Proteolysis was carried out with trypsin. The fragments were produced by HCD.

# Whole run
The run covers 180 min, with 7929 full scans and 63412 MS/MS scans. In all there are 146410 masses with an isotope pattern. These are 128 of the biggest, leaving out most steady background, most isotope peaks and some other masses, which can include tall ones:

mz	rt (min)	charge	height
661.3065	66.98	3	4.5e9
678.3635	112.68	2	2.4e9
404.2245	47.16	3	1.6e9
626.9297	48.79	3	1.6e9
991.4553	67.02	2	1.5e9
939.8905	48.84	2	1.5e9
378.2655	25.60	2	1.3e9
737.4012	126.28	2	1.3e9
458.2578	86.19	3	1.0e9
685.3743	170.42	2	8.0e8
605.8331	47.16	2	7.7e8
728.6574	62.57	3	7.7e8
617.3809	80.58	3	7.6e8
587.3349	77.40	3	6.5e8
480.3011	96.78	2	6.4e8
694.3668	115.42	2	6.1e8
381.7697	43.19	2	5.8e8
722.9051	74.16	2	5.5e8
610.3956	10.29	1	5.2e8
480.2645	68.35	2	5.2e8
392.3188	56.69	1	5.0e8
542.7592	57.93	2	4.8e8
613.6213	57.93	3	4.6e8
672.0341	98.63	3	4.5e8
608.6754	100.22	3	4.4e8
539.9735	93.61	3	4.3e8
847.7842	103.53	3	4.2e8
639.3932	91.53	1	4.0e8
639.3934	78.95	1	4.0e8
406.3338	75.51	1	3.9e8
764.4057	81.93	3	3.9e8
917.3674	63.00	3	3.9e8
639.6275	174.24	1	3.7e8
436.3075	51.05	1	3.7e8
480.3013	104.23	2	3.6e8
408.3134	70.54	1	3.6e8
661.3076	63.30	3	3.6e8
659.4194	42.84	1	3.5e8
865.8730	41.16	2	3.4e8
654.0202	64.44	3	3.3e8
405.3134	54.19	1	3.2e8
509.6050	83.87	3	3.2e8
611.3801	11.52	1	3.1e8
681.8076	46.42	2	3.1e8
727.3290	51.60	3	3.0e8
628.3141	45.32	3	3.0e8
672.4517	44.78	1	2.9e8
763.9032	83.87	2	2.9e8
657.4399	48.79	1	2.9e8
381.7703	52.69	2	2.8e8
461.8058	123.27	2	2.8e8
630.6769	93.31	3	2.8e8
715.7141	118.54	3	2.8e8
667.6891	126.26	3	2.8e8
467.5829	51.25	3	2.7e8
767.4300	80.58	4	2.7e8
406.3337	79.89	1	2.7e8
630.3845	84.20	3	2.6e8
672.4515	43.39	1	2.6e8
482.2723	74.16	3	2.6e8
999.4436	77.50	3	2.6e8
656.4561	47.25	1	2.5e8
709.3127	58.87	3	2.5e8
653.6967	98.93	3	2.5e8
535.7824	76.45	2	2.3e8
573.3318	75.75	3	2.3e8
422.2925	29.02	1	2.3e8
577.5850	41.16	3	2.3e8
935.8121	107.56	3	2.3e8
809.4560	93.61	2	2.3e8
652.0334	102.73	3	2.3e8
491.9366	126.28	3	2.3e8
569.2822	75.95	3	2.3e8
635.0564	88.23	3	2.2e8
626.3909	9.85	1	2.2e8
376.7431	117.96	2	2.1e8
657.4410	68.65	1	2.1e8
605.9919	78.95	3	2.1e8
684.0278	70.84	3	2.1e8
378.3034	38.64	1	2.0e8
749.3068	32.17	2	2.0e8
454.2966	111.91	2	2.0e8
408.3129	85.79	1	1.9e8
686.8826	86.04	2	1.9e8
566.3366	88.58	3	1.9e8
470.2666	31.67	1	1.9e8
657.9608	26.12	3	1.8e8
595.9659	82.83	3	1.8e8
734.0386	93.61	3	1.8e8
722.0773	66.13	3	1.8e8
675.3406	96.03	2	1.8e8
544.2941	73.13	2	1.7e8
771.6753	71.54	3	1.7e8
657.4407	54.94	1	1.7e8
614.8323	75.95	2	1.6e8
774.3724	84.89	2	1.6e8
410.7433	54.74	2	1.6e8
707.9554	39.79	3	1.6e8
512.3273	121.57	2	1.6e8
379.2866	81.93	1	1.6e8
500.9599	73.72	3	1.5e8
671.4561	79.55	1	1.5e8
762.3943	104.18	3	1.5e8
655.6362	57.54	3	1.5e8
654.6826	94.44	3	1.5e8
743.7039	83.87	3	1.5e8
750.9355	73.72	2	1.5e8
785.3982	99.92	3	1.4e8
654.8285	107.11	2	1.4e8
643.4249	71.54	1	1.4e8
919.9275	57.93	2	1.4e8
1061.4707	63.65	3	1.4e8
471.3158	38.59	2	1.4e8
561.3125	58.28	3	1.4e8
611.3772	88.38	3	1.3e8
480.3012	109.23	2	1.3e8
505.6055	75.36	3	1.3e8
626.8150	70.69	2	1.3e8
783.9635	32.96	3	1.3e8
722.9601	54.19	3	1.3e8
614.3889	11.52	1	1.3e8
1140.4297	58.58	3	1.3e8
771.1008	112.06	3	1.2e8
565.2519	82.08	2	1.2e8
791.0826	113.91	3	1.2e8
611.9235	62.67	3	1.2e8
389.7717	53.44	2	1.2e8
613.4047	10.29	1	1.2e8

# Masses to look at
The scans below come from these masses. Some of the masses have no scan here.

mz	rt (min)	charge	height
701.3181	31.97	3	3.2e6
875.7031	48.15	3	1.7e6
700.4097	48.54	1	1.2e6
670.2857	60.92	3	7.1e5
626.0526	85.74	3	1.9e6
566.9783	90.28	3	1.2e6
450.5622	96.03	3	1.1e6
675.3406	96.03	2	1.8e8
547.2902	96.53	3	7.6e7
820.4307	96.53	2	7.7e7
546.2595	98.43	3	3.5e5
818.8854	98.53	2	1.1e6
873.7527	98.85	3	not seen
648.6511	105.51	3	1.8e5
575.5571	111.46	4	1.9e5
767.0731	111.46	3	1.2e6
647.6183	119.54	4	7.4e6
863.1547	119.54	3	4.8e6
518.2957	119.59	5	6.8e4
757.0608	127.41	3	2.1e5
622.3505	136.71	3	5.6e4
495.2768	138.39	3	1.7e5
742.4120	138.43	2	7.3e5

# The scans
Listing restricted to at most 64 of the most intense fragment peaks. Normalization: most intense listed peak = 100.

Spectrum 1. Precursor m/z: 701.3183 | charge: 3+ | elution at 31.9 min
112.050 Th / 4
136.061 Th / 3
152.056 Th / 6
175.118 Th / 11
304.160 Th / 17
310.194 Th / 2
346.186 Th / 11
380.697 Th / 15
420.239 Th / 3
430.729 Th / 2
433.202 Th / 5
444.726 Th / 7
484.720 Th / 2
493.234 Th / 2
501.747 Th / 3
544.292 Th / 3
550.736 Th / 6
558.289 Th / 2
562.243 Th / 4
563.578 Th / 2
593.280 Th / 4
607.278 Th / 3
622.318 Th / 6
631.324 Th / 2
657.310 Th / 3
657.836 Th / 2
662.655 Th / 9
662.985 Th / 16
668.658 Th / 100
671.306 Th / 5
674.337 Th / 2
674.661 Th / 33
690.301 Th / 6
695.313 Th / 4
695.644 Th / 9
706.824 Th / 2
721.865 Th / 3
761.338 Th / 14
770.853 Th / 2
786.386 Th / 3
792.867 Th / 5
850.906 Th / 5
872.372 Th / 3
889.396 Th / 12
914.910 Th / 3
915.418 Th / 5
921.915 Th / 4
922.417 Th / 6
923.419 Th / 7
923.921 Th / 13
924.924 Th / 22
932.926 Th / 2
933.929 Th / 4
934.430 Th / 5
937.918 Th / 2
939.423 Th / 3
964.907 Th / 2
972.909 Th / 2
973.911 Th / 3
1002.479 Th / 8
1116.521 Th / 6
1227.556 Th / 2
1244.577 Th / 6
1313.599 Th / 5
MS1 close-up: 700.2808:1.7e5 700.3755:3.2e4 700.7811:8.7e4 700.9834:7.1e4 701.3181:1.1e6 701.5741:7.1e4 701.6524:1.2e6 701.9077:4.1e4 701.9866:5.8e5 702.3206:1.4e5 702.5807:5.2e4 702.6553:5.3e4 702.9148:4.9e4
Fragment annotation: 175.12 -> y1 +R | 304.16 -> y2 +E | 433.20 -> y3 +E | 562.24 -> y4 +E | 690.30 -> y5 +Q | 761.34 -> y6 +A | 889.40 -> y7 +Q | 1002.48 -> y8 +L | 501.75 -> y8²⁺ | 1116.52 -> y9 +N | 1244.58 -> y10 +Q | 420.24 -> b1 +[+304.2071]-D | 346.19 -> b3²⁺ +RD | 550.74 -> b6²⁺ +S[+79.9663]QN | 607.28 -> b7²⁺ +L | 671.31 -> b8²⁺ +Q | 706.82 -> b9²⁺ +A | 770.85 -> b10²⁺ +Q | 872.37 -> y7-NH3 | 493.23 -> y8-NH3²⁺ | 1227.56 -> y10-NH3 | 1313.60 -> y11-H3PO4 | 657.31 -> y11-H3PO4²⁺ | 792.87 -> y13-H3PO4²⁺ | 674.34 -> b3-NH3 | 380.70 -> b4-H3PO4²⁺ | 444.73 -> b5-H3PO4²⁺ | 558.29 -> b7-H3PO4²⁺ | 622.32 -> b8-H3PO4²⁺ | 657.84 -> b9-H3PO4²⁺ | 721.87 -> b10-H3PO4²⁺ | 786.39 -> b11-H3PO4²⁺ | 850.91 -> b12-H3PO4²⁺ | 668.66 -> p-H3PO4³⁺ | 695.31 -> p-H2O³⁺ | 695.64 -> p-NH3³⁺
Peptide candidates: {"[+304.2071]-DRDS[+79.9663]QNLQAQEEER": "almost certain, 99%"}

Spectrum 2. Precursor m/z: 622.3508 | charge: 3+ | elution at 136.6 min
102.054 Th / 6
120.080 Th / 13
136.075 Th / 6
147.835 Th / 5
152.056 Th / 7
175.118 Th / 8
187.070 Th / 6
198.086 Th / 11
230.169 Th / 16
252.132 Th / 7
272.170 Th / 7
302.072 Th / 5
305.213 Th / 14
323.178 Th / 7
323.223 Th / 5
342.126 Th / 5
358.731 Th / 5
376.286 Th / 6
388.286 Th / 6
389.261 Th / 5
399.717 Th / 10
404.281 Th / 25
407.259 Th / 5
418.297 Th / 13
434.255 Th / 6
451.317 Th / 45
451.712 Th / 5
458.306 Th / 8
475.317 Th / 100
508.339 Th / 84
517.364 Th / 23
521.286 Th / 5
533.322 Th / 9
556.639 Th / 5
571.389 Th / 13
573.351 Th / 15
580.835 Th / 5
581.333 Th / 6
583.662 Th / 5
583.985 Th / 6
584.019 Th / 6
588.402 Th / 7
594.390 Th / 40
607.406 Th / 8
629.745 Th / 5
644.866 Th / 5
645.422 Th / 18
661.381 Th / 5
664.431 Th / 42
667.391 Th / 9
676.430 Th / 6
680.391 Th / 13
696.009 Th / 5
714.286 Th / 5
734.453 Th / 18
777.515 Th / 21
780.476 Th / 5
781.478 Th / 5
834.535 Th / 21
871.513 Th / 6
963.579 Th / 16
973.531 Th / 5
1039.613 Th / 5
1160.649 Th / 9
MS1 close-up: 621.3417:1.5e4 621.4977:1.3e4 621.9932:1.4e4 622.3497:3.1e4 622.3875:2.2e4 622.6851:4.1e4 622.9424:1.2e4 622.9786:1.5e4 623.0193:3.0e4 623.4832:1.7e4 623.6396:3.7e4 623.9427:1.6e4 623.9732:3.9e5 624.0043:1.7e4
Fragment annotation: 451.32 -> y1 +K[+304.2071] | 508.34 -> y2 +G | 607.41 -> y3 +V | 418.30 -> b1 +[+304.2071]-L | 517.36 -> b2 +V | 664.43 -> b3 +F | 777.52 -> b4 +L | 834.54 -> b5 +G | 963.58 -> b6 +E | 676.43 -> y4-H3PO4 | 1160.65 -> b8-H3PO4 | 102.05 -> imm. E | 120.08 -> imm. F | 305.21 -> intact tag
Peptide candidates: {"[+304.2071]-LVFLGEQS[+79.9663]VGK[+304.2071]": "almost certain, 99%"}

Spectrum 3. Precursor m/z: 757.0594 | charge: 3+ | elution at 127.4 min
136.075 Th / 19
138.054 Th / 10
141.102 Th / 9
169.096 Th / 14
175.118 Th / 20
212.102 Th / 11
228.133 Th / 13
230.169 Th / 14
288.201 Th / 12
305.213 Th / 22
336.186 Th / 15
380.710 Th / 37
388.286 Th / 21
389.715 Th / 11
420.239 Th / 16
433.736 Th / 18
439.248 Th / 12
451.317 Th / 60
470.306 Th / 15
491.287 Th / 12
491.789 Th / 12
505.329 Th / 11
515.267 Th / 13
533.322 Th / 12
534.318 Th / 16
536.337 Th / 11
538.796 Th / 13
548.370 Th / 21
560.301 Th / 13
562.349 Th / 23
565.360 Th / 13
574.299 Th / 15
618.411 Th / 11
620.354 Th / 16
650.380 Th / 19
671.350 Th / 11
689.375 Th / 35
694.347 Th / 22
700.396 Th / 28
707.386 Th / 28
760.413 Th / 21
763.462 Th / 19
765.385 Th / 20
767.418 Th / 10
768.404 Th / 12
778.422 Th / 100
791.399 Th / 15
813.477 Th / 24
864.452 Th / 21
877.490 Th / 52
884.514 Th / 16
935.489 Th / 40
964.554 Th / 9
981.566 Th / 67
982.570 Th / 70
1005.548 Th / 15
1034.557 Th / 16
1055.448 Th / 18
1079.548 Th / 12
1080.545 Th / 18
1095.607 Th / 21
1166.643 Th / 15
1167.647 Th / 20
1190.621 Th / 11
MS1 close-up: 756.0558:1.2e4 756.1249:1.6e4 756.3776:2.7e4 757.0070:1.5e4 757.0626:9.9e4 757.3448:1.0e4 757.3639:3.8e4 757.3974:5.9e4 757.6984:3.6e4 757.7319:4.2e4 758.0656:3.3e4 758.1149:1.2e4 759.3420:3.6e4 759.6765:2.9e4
Fragment annotation: 175.12 -> y1 +R | 288.20 -> y2 +L | 1079.55 -> y9 | 420.24 -> b1 +[+304.2071]-D | 533.32 -> b2 +I | 620.35 -> b3 +S | 707.39 -> b4 +S | 778.42 -> b5 +A | 877.49 -> b6 +V | 1005.55 -> b7 +Q | 1190.62 -> b9 +AN | 470.31 -> y4-H3PO4 | 700.40 -> y6-H3PO4 | 813.48 -> y7-H3PO4 | 884.51 -> y8-H3PO4 | 981.57 -> y9-H3PO4 | 491.29 -> y9-H3PO4²⁺ | 1095.61 -> y10-H3PO4 | 1166.64 -> y11-H3PO4 | 689.38 -> b4-H2O | 760.41 -> b5-H2O | 505.33 -> a2 | 141.10 -> int PA-CO | 169.10 -> int PA | 212.10 -> int NP | 228.13 -> int VQ | 305.21 -> intact tag | 491.79 -> y9-H3PO4²⁺ 13C | 982.57 -> y9-H3PO4 13C | 1167.65 -> y11-H3PO4 13C
Peptide candidates: {"[+304.2071]-DISSAVQANPALTELS[+79.9663]LR": "highly likely, 95%"}

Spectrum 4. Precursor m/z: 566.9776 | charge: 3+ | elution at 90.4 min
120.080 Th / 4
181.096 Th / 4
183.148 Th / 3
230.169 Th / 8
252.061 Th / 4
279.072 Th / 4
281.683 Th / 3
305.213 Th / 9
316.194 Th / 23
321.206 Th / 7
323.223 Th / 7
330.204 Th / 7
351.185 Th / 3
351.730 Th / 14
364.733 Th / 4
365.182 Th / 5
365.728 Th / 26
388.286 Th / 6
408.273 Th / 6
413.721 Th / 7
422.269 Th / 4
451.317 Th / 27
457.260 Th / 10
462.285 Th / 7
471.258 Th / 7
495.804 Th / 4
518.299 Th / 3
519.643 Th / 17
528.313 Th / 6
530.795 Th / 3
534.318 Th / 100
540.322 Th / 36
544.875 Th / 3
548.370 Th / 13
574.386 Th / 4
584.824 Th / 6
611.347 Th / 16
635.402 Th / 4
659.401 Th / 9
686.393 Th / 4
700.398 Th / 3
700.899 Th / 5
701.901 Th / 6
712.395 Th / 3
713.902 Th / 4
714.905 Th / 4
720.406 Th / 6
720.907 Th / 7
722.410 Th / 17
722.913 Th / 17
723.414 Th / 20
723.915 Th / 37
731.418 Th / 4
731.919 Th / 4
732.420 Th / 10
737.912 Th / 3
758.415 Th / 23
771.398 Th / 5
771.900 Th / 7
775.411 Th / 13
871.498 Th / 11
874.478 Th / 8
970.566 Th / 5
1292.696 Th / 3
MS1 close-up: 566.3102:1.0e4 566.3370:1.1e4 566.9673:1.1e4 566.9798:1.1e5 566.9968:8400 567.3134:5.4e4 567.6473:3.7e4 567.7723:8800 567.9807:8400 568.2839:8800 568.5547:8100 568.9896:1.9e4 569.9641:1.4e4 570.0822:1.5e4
Fragment annotation: 451.32 -> y1 +K[+304.2071] | 611.35 -> y2 +C[+57.0215] | 758.42 -> y3 +F | 871.50 -> y4 +L | 970.57 -> y5 +V | 281.68 -> b2²⁺ +[+304.2071]-RT | 365.18 -> b3²⁺ +S[+79.9663] | 471.26 -> b5²⁺ +VL | 316.19 -> b3-H3PO4²⁺ | 365.73 -> b4-H3PO4²⁺ | 422.27 -> b5-H3PO4²⁺ | 495.80 -> b6-H3PO4²⁺ | 534.32 -> p-H3PO4³⁺ | 120.08 -> imm. F | 305.21 -> intact tag
Peptide candidates: {"[+304.2071]-RTS[+79.9663]VLFC[+57.0215]K[+304.2071]": "highly likely, 95%"}

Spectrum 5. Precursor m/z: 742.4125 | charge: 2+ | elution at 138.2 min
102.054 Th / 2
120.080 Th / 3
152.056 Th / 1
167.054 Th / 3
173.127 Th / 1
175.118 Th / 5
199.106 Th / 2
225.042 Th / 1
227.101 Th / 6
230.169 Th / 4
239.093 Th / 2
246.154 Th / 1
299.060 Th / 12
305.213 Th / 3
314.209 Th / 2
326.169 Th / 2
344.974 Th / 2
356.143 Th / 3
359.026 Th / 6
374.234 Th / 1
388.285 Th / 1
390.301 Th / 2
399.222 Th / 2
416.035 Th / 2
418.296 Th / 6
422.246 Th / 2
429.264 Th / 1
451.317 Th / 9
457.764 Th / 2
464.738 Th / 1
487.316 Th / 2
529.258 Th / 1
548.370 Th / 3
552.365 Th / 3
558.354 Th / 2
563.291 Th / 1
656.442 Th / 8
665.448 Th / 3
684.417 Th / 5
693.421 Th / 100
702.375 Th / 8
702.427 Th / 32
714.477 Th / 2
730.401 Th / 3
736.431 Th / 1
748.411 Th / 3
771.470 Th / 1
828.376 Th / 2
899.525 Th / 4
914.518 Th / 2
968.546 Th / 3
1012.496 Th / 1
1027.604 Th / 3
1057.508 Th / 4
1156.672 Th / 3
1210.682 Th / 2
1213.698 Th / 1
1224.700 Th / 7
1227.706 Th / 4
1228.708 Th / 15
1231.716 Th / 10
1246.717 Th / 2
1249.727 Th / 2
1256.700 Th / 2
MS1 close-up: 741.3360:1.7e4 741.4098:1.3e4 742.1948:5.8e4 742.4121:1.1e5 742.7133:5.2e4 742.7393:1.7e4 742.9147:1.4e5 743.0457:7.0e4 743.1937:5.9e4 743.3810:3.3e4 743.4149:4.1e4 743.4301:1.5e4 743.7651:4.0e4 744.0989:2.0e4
Fragment annotation: 175.12 -> y1 +R | 246.15 -> y2 +A | 656.44 -> y6 | 771.47 -> y7 +D | 899.53 -> y8 +Q | 418.30 -> b1 +[+304.2071]-I | 828.38 -> b4 +S[+79.9663]QD | 1012.50 -> b6 +LA | 968.55 -> y9-H3PO4 | 487.32 -> b2-H3PO4 | 730.40 -> b4-H3PO4 | 914.52 -> b6-H3PO4 | 1027.60 -> b7-H3PO4 | 390.30 -> a1 | 693.42 -> p-H3PO4²⁺ | 305.21 -> intact tag
Peptide candidates: {"[+304.2071]-IS[+79.9663]QDLALIAR": "almost certain, 99%"}

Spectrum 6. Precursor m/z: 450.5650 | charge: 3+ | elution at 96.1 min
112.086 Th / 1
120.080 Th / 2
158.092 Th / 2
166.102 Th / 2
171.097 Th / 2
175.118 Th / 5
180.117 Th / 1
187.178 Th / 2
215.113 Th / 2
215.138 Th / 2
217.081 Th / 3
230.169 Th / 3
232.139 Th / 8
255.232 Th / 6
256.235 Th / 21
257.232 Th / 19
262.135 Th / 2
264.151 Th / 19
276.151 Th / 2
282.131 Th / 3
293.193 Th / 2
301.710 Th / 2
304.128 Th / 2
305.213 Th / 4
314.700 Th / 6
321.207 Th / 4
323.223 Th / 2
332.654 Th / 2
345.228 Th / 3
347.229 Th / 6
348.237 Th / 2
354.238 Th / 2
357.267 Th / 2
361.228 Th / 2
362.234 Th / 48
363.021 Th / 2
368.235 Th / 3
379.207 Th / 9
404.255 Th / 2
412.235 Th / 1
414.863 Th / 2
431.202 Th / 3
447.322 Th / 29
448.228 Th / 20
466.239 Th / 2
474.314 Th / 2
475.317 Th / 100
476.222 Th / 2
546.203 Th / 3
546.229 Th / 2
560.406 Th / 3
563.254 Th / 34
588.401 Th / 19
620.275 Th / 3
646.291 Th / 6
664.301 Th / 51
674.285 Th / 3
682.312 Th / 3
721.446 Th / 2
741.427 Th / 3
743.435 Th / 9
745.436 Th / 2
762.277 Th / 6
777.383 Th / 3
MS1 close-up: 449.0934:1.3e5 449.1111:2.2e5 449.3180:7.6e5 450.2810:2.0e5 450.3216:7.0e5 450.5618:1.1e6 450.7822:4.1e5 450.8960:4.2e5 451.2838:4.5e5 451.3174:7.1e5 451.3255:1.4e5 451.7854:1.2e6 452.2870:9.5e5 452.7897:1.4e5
Fragment annotation: 175.12 -> y1 +R | 232.14 -> y2 +G | 379.21 -> y3 +F | 546.20 -> y4 +S[+79.9663] | 762.28 -> y6 +TD | 362.23 -> b1 +[+304.2071]-G | 475.32 -> b2 +I | 588.40 -> b3 +I | 158.09 -> y1-NH3 | 215.11 -> y2-NH3 | 448.23 -> y4-H3PO4 | 563.25 -> y5-H3PO4 | 282.13 -> y5-H3PO4²⁺ | 664.30 -> y6-H3PO4 | 332.65 -> y6-H3PO4²⁺ | 777.38 -> y7-H3PO4 | 447.32 -> a2 | 560.41 -> a3 | 215.14 -> int IT | 217.08 -> int TD | 112.09 -> imm. R-NH3 | 120.08 -> imm. F | 305.21 -> intact tag
Peptide candidates: {"[+304.2071]-GIITDS[+79.9663]FGR": "highly likely, 85%", "[+304.2071]-GILTDS[+79.9663]FGR": "less likely, 10%"}

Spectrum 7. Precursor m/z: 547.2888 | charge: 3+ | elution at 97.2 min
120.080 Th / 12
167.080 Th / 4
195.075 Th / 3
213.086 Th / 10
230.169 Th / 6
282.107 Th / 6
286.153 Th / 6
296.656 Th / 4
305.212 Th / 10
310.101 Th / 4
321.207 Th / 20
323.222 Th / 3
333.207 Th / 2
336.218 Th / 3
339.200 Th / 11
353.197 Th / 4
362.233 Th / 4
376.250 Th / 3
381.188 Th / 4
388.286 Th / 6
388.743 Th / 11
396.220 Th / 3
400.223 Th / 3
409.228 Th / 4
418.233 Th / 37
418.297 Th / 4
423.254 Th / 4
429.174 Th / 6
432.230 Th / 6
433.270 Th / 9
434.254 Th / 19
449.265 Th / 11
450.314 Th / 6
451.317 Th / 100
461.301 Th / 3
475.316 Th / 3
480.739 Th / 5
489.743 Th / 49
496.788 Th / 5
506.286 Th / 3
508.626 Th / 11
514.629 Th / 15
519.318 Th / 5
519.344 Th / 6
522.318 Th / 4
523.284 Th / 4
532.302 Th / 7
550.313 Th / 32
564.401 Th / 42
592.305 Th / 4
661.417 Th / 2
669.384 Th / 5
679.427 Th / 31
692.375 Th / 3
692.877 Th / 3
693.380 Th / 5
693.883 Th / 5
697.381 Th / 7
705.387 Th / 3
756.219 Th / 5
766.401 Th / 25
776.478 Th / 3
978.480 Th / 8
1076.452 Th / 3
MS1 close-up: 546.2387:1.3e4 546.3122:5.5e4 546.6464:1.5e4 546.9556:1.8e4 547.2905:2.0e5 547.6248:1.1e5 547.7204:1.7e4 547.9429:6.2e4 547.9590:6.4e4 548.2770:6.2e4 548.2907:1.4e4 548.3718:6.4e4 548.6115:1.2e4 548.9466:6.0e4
Fragment annotation: 451.32 -> y1 +K[+304.2071] | 564.40 -> y2 +L | 679.43 -> y3 +D | 776.48 -> y4 +P | 388.74 -> y4²⁺ | 362.23 -> b1 +[+304.2071]-G | 449.27 -> b2 +S | 550.31 -> b3 +T | 697.38 -> b4 +F | 1076.45 -> b7 +S[+79.9663]PD | 661.42 -> y3-H2O | 423.25 -> y5-H3PO4²⁺ | 496.79 -> y6-H3PO4²⁺ | 532.30 -> b3-H2O | 766.40 -> b5-H3PO4 | 978.48 -> b7-H3PO4 | 522.32 -> a3 | 669.38 -> a4 | 514.63 -> p-H3PO4³⁺ | 213.09 -> int PD | 120.08 -> imm. F | 305.21 -> intact tag
Peptide candidates: {"[+304.2071]-GSTFS[+79.9663]PDLK[+304.2071]": "almost certain, 99%"}

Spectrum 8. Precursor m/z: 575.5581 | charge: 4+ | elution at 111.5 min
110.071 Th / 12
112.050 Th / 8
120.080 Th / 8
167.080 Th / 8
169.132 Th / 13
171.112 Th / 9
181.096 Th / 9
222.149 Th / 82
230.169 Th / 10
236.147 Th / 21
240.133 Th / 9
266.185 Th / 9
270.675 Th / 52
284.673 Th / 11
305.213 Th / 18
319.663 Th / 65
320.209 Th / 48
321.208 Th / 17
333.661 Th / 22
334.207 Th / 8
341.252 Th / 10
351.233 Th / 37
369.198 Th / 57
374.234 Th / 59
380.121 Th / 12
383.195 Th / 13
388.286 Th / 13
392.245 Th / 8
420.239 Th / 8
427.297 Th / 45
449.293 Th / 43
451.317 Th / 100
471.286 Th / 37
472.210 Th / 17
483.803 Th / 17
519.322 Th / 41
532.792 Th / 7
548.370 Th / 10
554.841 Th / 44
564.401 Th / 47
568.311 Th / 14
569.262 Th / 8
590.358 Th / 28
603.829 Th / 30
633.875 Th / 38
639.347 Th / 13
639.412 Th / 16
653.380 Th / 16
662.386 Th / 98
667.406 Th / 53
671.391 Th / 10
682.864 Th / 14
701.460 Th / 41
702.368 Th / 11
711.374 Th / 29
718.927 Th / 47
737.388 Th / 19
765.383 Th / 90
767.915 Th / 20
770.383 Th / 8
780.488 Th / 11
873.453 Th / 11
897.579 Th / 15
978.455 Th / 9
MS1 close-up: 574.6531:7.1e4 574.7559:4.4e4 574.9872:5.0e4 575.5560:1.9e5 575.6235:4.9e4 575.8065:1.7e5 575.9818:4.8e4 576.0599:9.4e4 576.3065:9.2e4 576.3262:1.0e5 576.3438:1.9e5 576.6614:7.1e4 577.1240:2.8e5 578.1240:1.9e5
Fragment annotation: 451.32 -> y1 +K[+304.2071] | 564.40 -> y2 +L | 701.46 -> y3 +H | 351.23 -> y3²⁺ | 897.58 -> y5 +PV | 449.29 -> y5²⁺ | 532.79 -> y6²⁺ +S[+79.9663] | 568.31 -> y7²⁺ +A | 603.83 -> y8²⁺ +A | 639.35 -> y9²⁺ +A | 682.86 -> y10²⁺ +S | 711.37 -> y11²⁺ +G | 767.92 -> y12²⁺ +L | 472.21 -> b1 +[+304.2071]-S[+79.9663] | 569.26 -> b2 +P | 765.38 -> b4 +PV | 483.80 -> y6-H3PO4²⁺ | 519.32 -> y7-H3PO4²⁺ | 554.84 -> y8-H3PO4²⁺ | 590.36 -> y9-H3PO4²⁺ | 633.88 -> y10-H3PO4²⁺ | 662.39 -> y11-H3PO4²⁺ | 702.37 -> y11-H2O²⁺ | 718.93 -> y12-H3PO4²⁺ | 471.29 -> b2-H3PO4 | 667.41 -> b4-H3PO4 | 780.49 -> b5-H3PO4 | 737.39 -> a4 | 171.11 -> int LG | 110.07 -> imm. H | 305.21 -> intact tag
Peptide candidates: {"[+304.2071]-S[+79.9663]PPVLGSAAAS[+79.9663]PVHLK[+304.2071]": "almost certain, 99%"}

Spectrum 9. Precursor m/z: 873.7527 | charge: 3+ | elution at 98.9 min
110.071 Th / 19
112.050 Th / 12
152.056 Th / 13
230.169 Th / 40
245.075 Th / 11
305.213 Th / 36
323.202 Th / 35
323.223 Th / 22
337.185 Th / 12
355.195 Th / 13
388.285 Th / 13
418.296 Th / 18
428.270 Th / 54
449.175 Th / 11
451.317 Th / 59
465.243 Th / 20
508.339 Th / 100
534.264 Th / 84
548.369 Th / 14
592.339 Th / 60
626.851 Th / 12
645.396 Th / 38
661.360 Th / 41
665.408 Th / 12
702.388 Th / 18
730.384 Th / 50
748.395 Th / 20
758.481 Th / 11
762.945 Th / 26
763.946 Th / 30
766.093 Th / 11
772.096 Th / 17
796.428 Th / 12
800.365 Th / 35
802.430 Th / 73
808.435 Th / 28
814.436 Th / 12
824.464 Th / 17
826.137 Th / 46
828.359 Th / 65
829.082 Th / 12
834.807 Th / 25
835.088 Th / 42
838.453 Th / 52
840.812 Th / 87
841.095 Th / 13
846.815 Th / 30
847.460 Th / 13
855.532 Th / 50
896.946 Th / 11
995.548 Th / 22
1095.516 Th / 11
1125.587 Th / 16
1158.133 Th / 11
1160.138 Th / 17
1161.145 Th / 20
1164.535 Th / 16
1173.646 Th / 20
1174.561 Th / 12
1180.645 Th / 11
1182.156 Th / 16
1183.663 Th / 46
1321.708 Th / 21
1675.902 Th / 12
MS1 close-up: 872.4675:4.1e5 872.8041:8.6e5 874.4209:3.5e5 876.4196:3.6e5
Fragment annotation: 451.32 -> y1 +K[+304.2071] | 508.34 -> y2 +G | 645.40 -> y3 +H | 323.20 -> y3²⁺ | 758.48 -> y4 +L | 855.53 -> y5 +P | 428.27 -> y5²⁺ | 1183.66 -> y9 | 592.34 -> y9²⁺ | 465.24 -> b1 +[+304.2071]-C[+57.0215] | 828.36 -> b4 +S[+79.9663]PV | 1095.52 -> b7 +PGL | 626.85 -> y10-H3PO4²⁺ | 847.46 -> y15-H3PO4²⁺ | 534.26 -> b2-H3PO4 | 730.38 -> b4-H3PO4 | 1164.54 -> b8-H2O | 800.37 -> a4 | 841.10 -> p-H3PO4³⁺ | 355.20 -> int PGLS | 110.07 -> imm. H | 305.21 -> intact tag
Peptide candidates: {"[+304.2071]-C[+57.0215]S[+79.9663]PVPGLSSS[+79.9663]PSGSPLHGK[+304.2071]": "highly likely, 85%", "[+304.2071]-C[+57.0215]S[+79.9663]PVPGLS[+79.9663]SSPSGSPLHGK[+304.2071]": "less likely, 10%"}

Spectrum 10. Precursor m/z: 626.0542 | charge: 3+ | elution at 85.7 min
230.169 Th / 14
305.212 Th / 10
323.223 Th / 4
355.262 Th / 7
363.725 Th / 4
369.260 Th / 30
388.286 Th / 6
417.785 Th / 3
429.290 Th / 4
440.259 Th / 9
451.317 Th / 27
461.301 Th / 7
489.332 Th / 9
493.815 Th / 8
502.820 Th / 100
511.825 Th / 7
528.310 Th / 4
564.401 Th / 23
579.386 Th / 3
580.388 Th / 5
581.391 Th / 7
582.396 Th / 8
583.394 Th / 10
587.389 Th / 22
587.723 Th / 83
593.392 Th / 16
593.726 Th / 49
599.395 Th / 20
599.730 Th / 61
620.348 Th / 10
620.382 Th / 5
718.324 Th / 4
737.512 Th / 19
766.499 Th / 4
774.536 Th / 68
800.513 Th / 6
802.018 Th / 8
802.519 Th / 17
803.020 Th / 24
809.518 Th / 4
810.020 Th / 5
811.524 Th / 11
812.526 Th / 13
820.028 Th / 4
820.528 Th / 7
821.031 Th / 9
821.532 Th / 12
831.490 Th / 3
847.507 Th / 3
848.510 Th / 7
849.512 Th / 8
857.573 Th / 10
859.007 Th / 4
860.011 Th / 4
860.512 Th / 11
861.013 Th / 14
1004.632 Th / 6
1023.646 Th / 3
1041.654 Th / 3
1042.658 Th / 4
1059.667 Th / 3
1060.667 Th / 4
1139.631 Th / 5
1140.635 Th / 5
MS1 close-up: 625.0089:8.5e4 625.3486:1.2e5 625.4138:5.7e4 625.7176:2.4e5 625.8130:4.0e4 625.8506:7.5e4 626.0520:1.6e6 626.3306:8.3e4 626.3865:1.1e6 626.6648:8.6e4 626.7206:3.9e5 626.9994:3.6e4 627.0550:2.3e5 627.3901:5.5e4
Fragment annotation: 451.32 -> y1 +K[+304.2071] | 564.40 -> y2 +L | 774.54 -> y4 +PI | 1139.63 -> y7 +PST[+79.9663] | 737.51 -> b1 +[+304.2071]-K[+304.2071] | 369.26 -> b1²⁺ | 417.79 -> b2²⁺ +P | 461.30 -> b3²⁺ +S | 857.57 -> y5-H3PO4 | 429.29 -> y5-H3PO4²⁺ | 1041.65 -> y7-H3PO4 | 1004.63 -> b4-H3PO4 | 502.82 -> b4-H3PO4²⁺ | 593.39 -> p-H3PO4³⁺ | 305.21 -> intact tag | 1042.66 -> y7-H3PO4 13C | 1140.64 -> y7 13C
Peptide candidates: {"[+304.2071]-K[+304.2071]PST[+79.9663]PILK[+304.2071]": "almost certain, 99%"}

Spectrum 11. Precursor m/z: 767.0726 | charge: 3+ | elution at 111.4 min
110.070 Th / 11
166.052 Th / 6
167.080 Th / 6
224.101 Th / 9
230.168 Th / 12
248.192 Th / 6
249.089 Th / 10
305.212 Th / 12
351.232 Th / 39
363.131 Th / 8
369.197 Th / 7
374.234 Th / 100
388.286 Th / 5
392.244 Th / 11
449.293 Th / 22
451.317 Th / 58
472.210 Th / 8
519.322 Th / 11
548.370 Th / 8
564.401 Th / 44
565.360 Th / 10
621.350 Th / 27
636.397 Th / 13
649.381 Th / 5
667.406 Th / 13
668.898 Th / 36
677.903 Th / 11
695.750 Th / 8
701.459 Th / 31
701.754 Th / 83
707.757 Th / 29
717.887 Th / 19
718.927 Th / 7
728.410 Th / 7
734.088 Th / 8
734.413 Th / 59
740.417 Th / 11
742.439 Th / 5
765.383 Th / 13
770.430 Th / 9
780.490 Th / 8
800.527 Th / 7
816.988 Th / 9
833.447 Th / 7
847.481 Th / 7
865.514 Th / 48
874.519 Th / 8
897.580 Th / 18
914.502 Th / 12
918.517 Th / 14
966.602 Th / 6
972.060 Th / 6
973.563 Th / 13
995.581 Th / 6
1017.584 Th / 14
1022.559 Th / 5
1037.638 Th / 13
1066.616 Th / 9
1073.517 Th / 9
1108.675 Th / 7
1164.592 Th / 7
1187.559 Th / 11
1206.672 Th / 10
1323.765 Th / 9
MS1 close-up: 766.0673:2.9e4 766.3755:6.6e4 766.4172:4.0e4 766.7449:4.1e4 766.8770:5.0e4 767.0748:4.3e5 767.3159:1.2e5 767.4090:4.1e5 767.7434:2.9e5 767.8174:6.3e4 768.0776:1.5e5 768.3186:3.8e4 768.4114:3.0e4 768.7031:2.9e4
The same neutral mass as scan 8, in a different charge state and at about the same time. Recurring here: scan 8's b1, b4, y1, y2, y3, y3²⁺, y5 and y5²⁺.
Fragment annotation: 451.32 -> y1 +K[+304.2071] | 564.40 -> y2 +L | 701.46 -> y3 +H | 351.23 -> y3²⁺ | 800.53 -> y4 +V | 897.58 -> y5 +P | 449.29 -> y5²⁺ | 914.50 -> y15²⁺ | 472.21 -> b1 +[+304.2071]-S[+79.9663] | 765.38 -> b4 +PPV | 1164.59 -> b9 | 966.60 -> y6-H3PO4 | 1037.64 -> y7-H3PO4 | 519.32 -> y7-H3PO4²⁺ | 1108.68 -> y8-H3PO4 | 1323.77 -> y11-H3PO4 | 718.93 -> y12-H3PO4²⁺ | 816.99 -> y14-H3PO4²⁺ | 865.51 -> y15-H3PO4²⁺ | 667.41 -> b4-H3PO4 | 780.49 -> b5-H3PO4 | 995.58 -> b8-H3PO4 | 1066.62 -> b9-H3PO4 | 734.41 -> p-H3PO4³⁺ | 110.07 -> imm. H | 305.21 -> intact tag
Peptide candidates: {"[+304.2071]-S[+79.9663]PPVLGSAAAS[+79.9663]PVHLK[+304.2071]": "almost certain, 99%"}

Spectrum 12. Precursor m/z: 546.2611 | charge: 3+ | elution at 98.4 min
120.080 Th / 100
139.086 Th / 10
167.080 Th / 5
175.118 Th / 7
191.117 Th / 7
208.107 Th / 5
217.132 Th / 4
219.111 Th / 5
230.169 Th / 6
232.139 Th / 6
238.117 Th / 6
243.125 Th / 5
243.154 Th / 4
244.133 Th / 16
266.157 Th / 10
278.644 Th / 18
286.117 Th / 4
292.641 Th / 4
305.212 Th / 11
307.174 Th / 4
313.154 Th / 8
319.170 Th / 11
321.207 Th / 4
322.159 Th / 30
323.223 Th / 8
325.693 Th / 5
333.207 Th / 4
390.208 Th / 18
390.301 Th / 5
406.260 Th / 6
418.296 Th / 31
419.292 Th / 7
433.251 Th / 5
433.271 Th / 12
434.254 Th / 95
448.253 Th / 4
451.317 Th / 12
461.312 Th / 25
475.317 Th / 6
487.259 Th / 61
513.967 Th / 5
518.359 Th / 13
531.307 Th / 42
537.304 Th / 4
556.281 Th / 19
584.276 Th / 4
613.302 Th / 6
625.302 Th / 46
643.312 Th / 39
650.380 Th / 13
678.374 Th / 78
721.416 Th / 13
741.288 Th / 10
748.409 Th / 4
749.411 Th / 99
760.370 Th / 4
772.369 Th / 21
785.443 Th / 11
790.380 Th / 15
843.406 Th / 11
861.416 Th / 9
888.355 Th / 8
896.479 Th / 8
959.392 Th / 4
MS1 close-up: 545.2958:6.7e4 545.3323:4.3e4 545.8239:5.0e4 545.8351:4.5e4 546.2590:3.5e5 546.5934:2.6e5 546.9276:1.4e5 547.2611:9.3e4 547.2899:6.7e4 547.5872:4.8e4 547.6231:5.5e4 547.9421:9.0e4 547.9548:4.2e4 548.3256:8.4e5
Fragment annotation: 175.12 -> y1 +R | 232.14 -> y2 +G | 319.17 -> y3 +S | 390.21 -> y4 +A | 487.26 -> y5 +P | 244.13 -> y5²⁺ | 741.29 -> y7 +SS[+79.9663] | 888.36 -> y8 +F | 959.39 -> y9 +A | 434.25 -> b1 +[+304.2071]-E | 531.31 -> b2 +P | 678.37 -> b3 +F | 749.41 -> b4 +A | 896.48 -> b5 +F | 556.28 -> y6-H3PO4 | 278.64 -> y6-H3PO4²⁺ | 643.31 -> y7-H3PO4 | 322.16 -> y7-H3PO4²⁺ | 790.38 -> y8-H3PO4 | 861.42 -> y9-H3PO4 | 406.26 -> a1 | 650.38 -> a3 | 721.42 -> a4 | 191.12 -> int FA-CO | 219.11 -> int FA | 120.08 -> imm. F | 305.21 -> intact tag
Peptide candidates: {"[+304.2071]-EPFAFSS[+79.9663]PASGR": "almost certain, 99%"}

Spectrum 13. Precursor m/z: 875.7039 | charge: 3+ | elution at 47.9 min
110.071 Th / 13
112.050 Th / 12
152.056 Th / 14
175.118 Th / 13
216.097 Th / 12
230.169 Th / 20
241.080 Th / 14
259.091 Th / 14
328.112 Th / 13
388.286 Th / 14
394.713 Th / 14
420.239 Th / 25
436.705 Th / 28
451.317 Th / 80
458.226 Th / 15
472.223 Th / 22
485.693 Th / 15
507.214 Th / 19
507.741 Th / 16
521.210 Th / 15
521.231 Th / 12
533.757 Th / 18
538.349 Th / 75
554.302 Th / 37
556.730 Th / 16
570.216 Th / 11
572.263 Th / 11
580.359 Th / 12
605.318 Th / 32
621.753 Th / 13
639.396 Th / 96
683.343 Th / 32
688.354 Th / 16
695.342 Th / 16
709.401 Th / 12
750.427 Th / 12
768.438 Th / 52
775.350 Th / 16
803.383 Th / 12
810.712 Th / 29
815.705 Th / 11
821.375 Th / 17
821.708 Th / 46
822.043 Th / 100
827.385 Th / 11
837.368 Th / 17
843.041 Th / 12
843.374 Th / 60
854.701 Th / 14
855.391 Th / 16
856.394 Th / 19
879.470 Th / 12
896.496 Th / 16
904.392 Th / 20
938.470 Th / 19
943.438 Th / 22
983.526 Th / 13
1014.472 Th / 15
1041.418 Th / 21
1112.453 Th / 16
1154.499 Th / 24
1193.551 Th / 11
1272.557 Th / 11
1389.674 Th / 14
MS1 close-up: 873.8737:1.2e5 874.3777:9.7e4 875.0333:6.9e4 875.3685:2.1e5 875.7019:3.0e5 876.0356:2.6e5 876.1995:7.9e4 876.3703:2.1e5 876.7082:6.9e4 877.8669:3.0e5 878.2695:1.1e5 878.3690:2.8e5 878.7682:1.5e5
Fragment annotation: 451.32 -> y1 +K[+304.2071] | 538.35 -> y2 +S | 639.40 -> y3 +T | 768.44 -> y4 +E | 896.50 -> y5 +Q | 983.53 -> y6 +S | 420.24 -> b1 +[+304.2071]-D | 605.32 -> b3 +GQ | 750.43 -> y4-H2O | 879.47 -> y5-NH3 | 688.35 -> b4-H3PO4 | 803.38 -> b5-H3PO4 | 1041.42 -> b7-H3PO4 | 1112.45 -> b8-H3PO4 | 843.04 -> p-H3PO4³⁺
Peptide candidates: {"[+304.2071]-DGQT[+79.9663]DS[+79.9663]AAEESSSQETSK[+304.2071]": "almost certain, 98%"}

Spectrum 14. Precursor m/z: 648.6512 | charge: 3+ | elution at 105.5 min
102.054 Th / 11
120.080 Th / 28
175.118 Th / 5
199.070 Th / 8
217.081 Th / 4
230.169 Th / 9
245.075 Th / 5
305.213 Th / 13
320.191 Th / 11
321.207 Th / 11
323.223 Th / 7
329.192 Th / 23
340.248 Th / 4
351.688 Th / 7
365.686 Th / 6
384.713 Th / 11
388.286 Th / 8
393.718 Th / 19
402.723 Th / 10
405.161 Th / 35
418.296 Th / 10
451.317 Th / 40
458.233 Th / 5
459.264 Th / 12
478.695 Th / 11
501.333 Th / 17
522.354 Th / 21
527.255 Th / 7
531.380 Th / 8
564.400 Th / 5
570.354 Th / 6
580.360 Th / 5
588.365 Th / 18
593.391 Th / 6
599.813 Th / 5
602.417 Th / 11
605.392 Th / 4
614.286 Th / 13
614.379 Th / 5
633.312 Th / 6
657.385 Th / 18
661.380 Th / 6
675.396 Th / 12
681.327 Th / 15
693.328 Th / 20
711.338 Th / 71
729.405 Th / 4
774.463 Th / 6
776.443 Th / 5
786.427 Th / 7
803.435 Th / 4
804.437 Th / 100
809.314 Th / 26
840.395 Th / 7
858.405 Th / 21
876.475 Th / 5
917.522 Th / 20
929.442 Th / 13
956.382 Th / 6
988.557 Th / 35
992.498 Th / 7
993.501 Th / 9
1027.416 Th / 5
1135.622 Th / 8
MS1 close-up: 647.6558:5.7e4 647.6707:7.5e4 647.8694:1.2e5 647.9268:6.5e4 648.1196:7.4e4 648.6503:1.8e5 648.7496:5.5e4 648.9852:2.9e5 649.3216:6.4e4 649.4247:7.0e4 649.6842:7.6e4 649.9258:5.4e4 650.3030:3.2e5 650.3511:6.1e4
Fragment annotation: 175.12 -> y1 +R | 329.19 -> y3 +PG | 458.23 -> y4 +E | 809.31 -> y7 +PSS[+79.9663] | 405.16 -> y7²⁺ | 956.38 -> y8 +F | 478.70 -> y8²⁺ | 1027.42 -> y9 +A | 501.33 -> b2 +[+304.2071]-PV | 588.37 -> b3 +S | 675.40 -> b4 +S | 804.44 -> b5 +E | 917.52 -> b6 +L | 988.56 -> b7 +A | 1135.62 -> b8 +F | 527.26 -> y5-H3PO4 | 614.29 -> y6-H3PO4 | 711.34 -> y7-H3PO4 | 858.41 -> y8-H3PO4 | 929.44 -> y9-H3PO4 | 570.35 -> b3-H2O | 657.39 -> b4-H2O | 786.43 -> b5-H2O | 776.44 -> a5 | 199.07 -> int SE-H2O | 217.08 -> int SE | 102.05 -> imm. E | 120.08 -> imm. F | 305.21 -> intact tag
Peptide candidates: {"[+304.2071]-PVSSELAFPSS[+79.9663]EPGR": "highly likely, 85%", "[+304.2071]-PVSSELAFPS[+79.9663]SEPGR": "less likely, 10%"}

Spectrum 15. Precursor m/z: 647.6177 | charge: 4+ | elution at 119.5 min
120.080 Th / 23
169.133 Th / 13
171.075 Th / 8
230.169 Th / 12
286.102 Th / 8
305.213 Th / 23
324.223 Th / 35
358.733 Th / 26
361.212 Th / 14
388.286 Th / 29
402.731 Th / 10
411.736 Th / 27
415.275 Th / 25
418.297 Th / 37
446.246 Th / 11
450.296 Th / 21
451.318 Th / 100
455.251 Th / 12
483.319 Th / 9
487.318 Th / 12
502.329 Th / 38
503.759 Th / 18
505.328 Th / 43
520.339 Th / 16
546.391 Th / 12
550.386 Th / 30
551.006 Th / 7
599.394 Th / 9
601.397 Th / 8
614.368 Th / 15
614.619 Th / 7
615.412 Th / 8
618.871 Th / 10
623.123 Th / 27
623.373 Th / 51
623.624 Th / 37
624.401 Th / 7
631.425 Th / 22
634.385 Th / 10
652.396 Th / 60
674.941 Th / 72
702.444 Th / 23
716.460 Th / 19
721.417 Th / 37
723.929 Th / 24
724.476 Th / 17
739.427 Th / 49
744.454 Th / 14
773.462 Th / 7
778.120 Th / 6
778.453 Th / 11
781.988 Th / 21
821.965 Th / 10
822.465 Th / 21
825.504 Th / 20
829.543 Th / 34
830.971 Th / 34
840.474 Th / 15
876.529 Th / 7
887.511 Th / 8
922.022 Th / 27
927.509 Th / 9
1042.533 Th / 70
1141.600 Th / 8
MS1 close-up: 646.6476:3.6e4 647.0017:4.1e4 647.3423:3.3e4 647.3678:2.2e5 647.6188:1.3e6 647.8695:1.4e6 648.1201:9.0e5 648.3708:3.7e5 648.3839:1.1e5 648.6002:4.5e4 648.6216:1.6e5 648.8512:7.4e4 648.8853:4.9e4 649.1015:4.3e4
Fragment annotation: 451.32 -> y1 +K[+304.2071] | 550.39 -> y2 +V | 324.22 -> y3²⁺ +P | 723.93 -> y7²⁺ | 773.46 -> y8²⁺ +V | 418.30 -> b1 +[+304.2071]-I | 505.33 -> b2 +S | 652.40 -> b3 +F | 739.43 -> b4 +S | 840.47 -> b5 +T | 927.51 -> b6 +S | 1042.53 -> b7 +D | 1141.60 -> b8 +V | 830.97 -> b10²⁺ +SK[+304.2071] | 887.51 -> b11²⁺ +L | 716.46 -> y4-H3PO4 | 358.73 -> y4-H3PO4²⁺ | 829.54 -> y5-H3PO4 | 415.28 -> y5-H3PO4²⁺ | 631.43 -> y6-H3PO4²⁺ | 674.94 -> y7-H3PO4²⁺ | 724.48 -> y8-H3PO4²⁺ | 781.99 -> y9-H3PO4²⁺ | 825.50 -> y10-H3PO4²⁺ | 487.32 -> b2-H2O | 634.39 -> b3-H2O | 721.42 -> b4-H2O | 822.47 -> b5-H2O | 821.97 -> b10-H2O²⁺ | 922.02 -> b12-H3PO4²⁺ | 624.40 -> a3 | 623.12 -> p-H3PO4⁴⁺ | 502.33 -> int SK[+304.2071]-H2O | 520.34 -> int SK[+304.2071] | 546.39 -> int K[+304.2071]L | 120.08 -> imm. F | 305.21 -> intact tag | 623.37 -> p-H3PO4⁴⁺ 13C | 623.62 -> p-H3PO4⁴⁺ 13C2
Peptide candidates: {"[+304.2071]-ISFSTSDVSK[+304.2071]LS[+79.9663]PVK[+304.2071]": "almost certain, 99%"}

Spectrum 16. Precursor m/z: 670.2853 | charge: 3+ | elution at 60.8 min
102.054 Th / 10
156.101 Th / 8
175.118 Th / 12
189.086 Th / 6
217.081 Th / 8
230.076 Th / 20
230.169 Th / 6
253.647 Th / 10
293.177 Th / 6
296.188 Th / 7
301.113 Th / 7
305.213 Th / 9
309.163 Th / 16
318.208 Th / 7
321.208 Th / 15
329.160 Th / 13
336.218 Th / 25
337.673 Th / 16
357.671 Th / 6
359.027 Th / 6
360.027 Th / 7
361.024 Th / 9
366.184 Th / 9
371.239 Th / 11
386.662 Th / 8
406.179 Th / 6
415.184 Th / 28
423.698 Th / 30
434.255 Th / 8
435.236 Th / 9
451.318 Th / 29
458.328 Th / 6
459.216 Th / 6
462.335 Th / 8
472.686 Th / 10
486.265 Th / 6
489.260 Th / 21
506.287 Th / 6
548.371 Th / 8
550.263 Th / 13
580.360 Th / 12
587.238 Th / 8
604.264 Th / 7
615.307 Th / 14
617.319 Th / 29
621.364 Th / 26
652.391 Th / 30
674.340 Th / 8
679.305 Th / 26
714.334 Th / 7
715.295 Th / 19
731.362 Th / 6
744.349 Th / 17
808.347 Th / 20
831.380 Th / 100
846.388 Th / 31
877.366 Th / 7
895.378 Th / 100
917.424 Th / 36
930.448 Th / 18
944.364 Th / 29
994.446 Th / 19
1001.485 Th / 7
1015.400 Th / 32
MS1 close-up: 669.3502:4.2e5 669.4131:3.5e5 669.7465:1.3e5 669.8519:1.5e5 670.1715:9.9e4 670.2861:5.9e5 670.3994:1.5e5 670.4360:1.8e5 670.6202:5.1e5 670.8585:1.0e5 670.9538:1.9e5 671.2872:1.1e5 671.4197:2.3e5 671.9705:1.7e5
Fragment annotation: 175.12 -> y1 +R | 435.24 -> y3 +M[+15.9949]L | 550.26 -> y4 +D | 679.31 -> y5 +E | 808.35 -> y6 +E | 895.38 -> y7 +S | 994.45 -> y8 +V | 587.24 -> b2 +[+304.2071]-S[+79.9663]D | 715.30 -> b3 +Q | 944.36 -> b6 +GGD | 1015.40 -> b7 +A | 371.24 -> y3-CH4SO | 486.27 -> y4-CH4SO | 615.31 -> y5-CH4SO | 744.35 -> y6-CH4SO | 831.38 -> y7-CH4SO | 877.37 -> y7-H2O | 930.45 -> y8-CH4SO | 1001.49 -> y9-CH4SO | 489.26 -> b2-H3PO4 | 617.32 -> b3-H3PO4 | 674.34 -> b4-H3PO4 | 731.36 -> b5-H3PO4 | 846.39 -> b6-H3PO4 | 917.42 -> b7-H3PO4 | 189.09 -> int SE-CO | 217.08 -> int SE | 230.08 -> int GGD | 301.11 -> int DQG | 102.05 -> imm. E | 305.21 -> intact tag
Peptide candidates: {"[+304.2071]-S[+79.9663]DQGGDAVSEEDM[+15.9949]LR": "almost certain, 99%"}

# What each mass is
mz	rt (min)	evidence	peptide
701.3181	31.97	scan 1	[+304.2071]-DRDS[+79.9663]QNLQAQEEER
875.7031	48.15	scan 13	[+304.2071]-DGQT[+79.9663]DS[+79.9663]AAEESSSQETSK[+304.2071]
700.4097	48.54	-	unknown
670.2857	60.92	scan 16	[+304.2071]-S[+79.9663]DQGGDAVSEEDM[+15.9949]LR
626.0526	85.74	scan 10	[+304.2071]-K[+304.2071]PST[+79.9663]PILK[+304.2071]
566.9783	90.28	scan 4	[+304.2071]-RTS[+79.9663]VLFC[+57.0215]K[+304.2071]
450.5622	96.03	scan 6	[+304.2071]-GIITDS[+79.9663]FGR
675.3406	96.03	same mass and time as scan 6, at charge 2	[+304.2071]-GIITDS[+79.9663]FGR
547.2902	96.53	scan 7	[+304.2071]-GSTFS[+79.9663]PDLK[+304.2071]
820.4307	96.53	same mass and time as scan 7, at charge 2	[+304.2071]-GSTFS[+79.9663]PDLK[+304.2071]
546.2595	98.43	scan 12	[+304.2071]-EPFAFSS[+79.9663]PASGR
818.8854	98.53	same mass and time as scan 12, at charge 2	[+304.2071]-EPFAFSS[+79.9663]PASGR
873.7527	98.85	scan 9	[+304.2071]-C[+57.0215]S[+79.9663]PVPGLSSS[+79.9663]PSGSPLHGK[+304.2071] (site uncertain)
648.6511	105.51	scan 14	[+304.2071]-PVSSELAFPSS[+79.9663]EPGR (site uncertain)
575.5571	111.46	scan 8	[+304.2071]-S[+79.9663]PPVLGSAAAS[+79.9663]PVHLK[+304.2071]
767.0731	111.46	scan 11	[+304.2071]-S[+79.9663]PPVLGSAAAS[+79.9663]PVHLK[+304.2071]
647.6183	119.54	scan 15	[+304.2071]-ISFSTSDVSK[+304.2071]LS[+79.9663]PVK[+304.2071]
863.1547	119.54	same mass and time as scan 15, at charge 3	[+304.2071]-ISFSTSDVSK[+304.2071]LS[+79.9663]PVK[+304.2071]
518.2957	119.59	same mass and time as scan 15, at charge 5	[+304.2071]-ISFSTSDVSK[+304.2071]LS[+79.9663]PVK[+304.2071]
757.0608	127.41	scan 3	[+304.2071]-DISSAVQANPALTELS[+79.9663]LR
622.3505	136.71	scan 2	[+304.2071]-LVFLGEQS[+79.9663]VGK[+304.2071]
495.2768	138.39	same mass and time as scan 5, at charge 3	[+304.2071]-IS[+79.9663]QDLALIAR
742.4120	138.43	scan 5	[+304.2071]-IS[+79.9663]QDLALIAR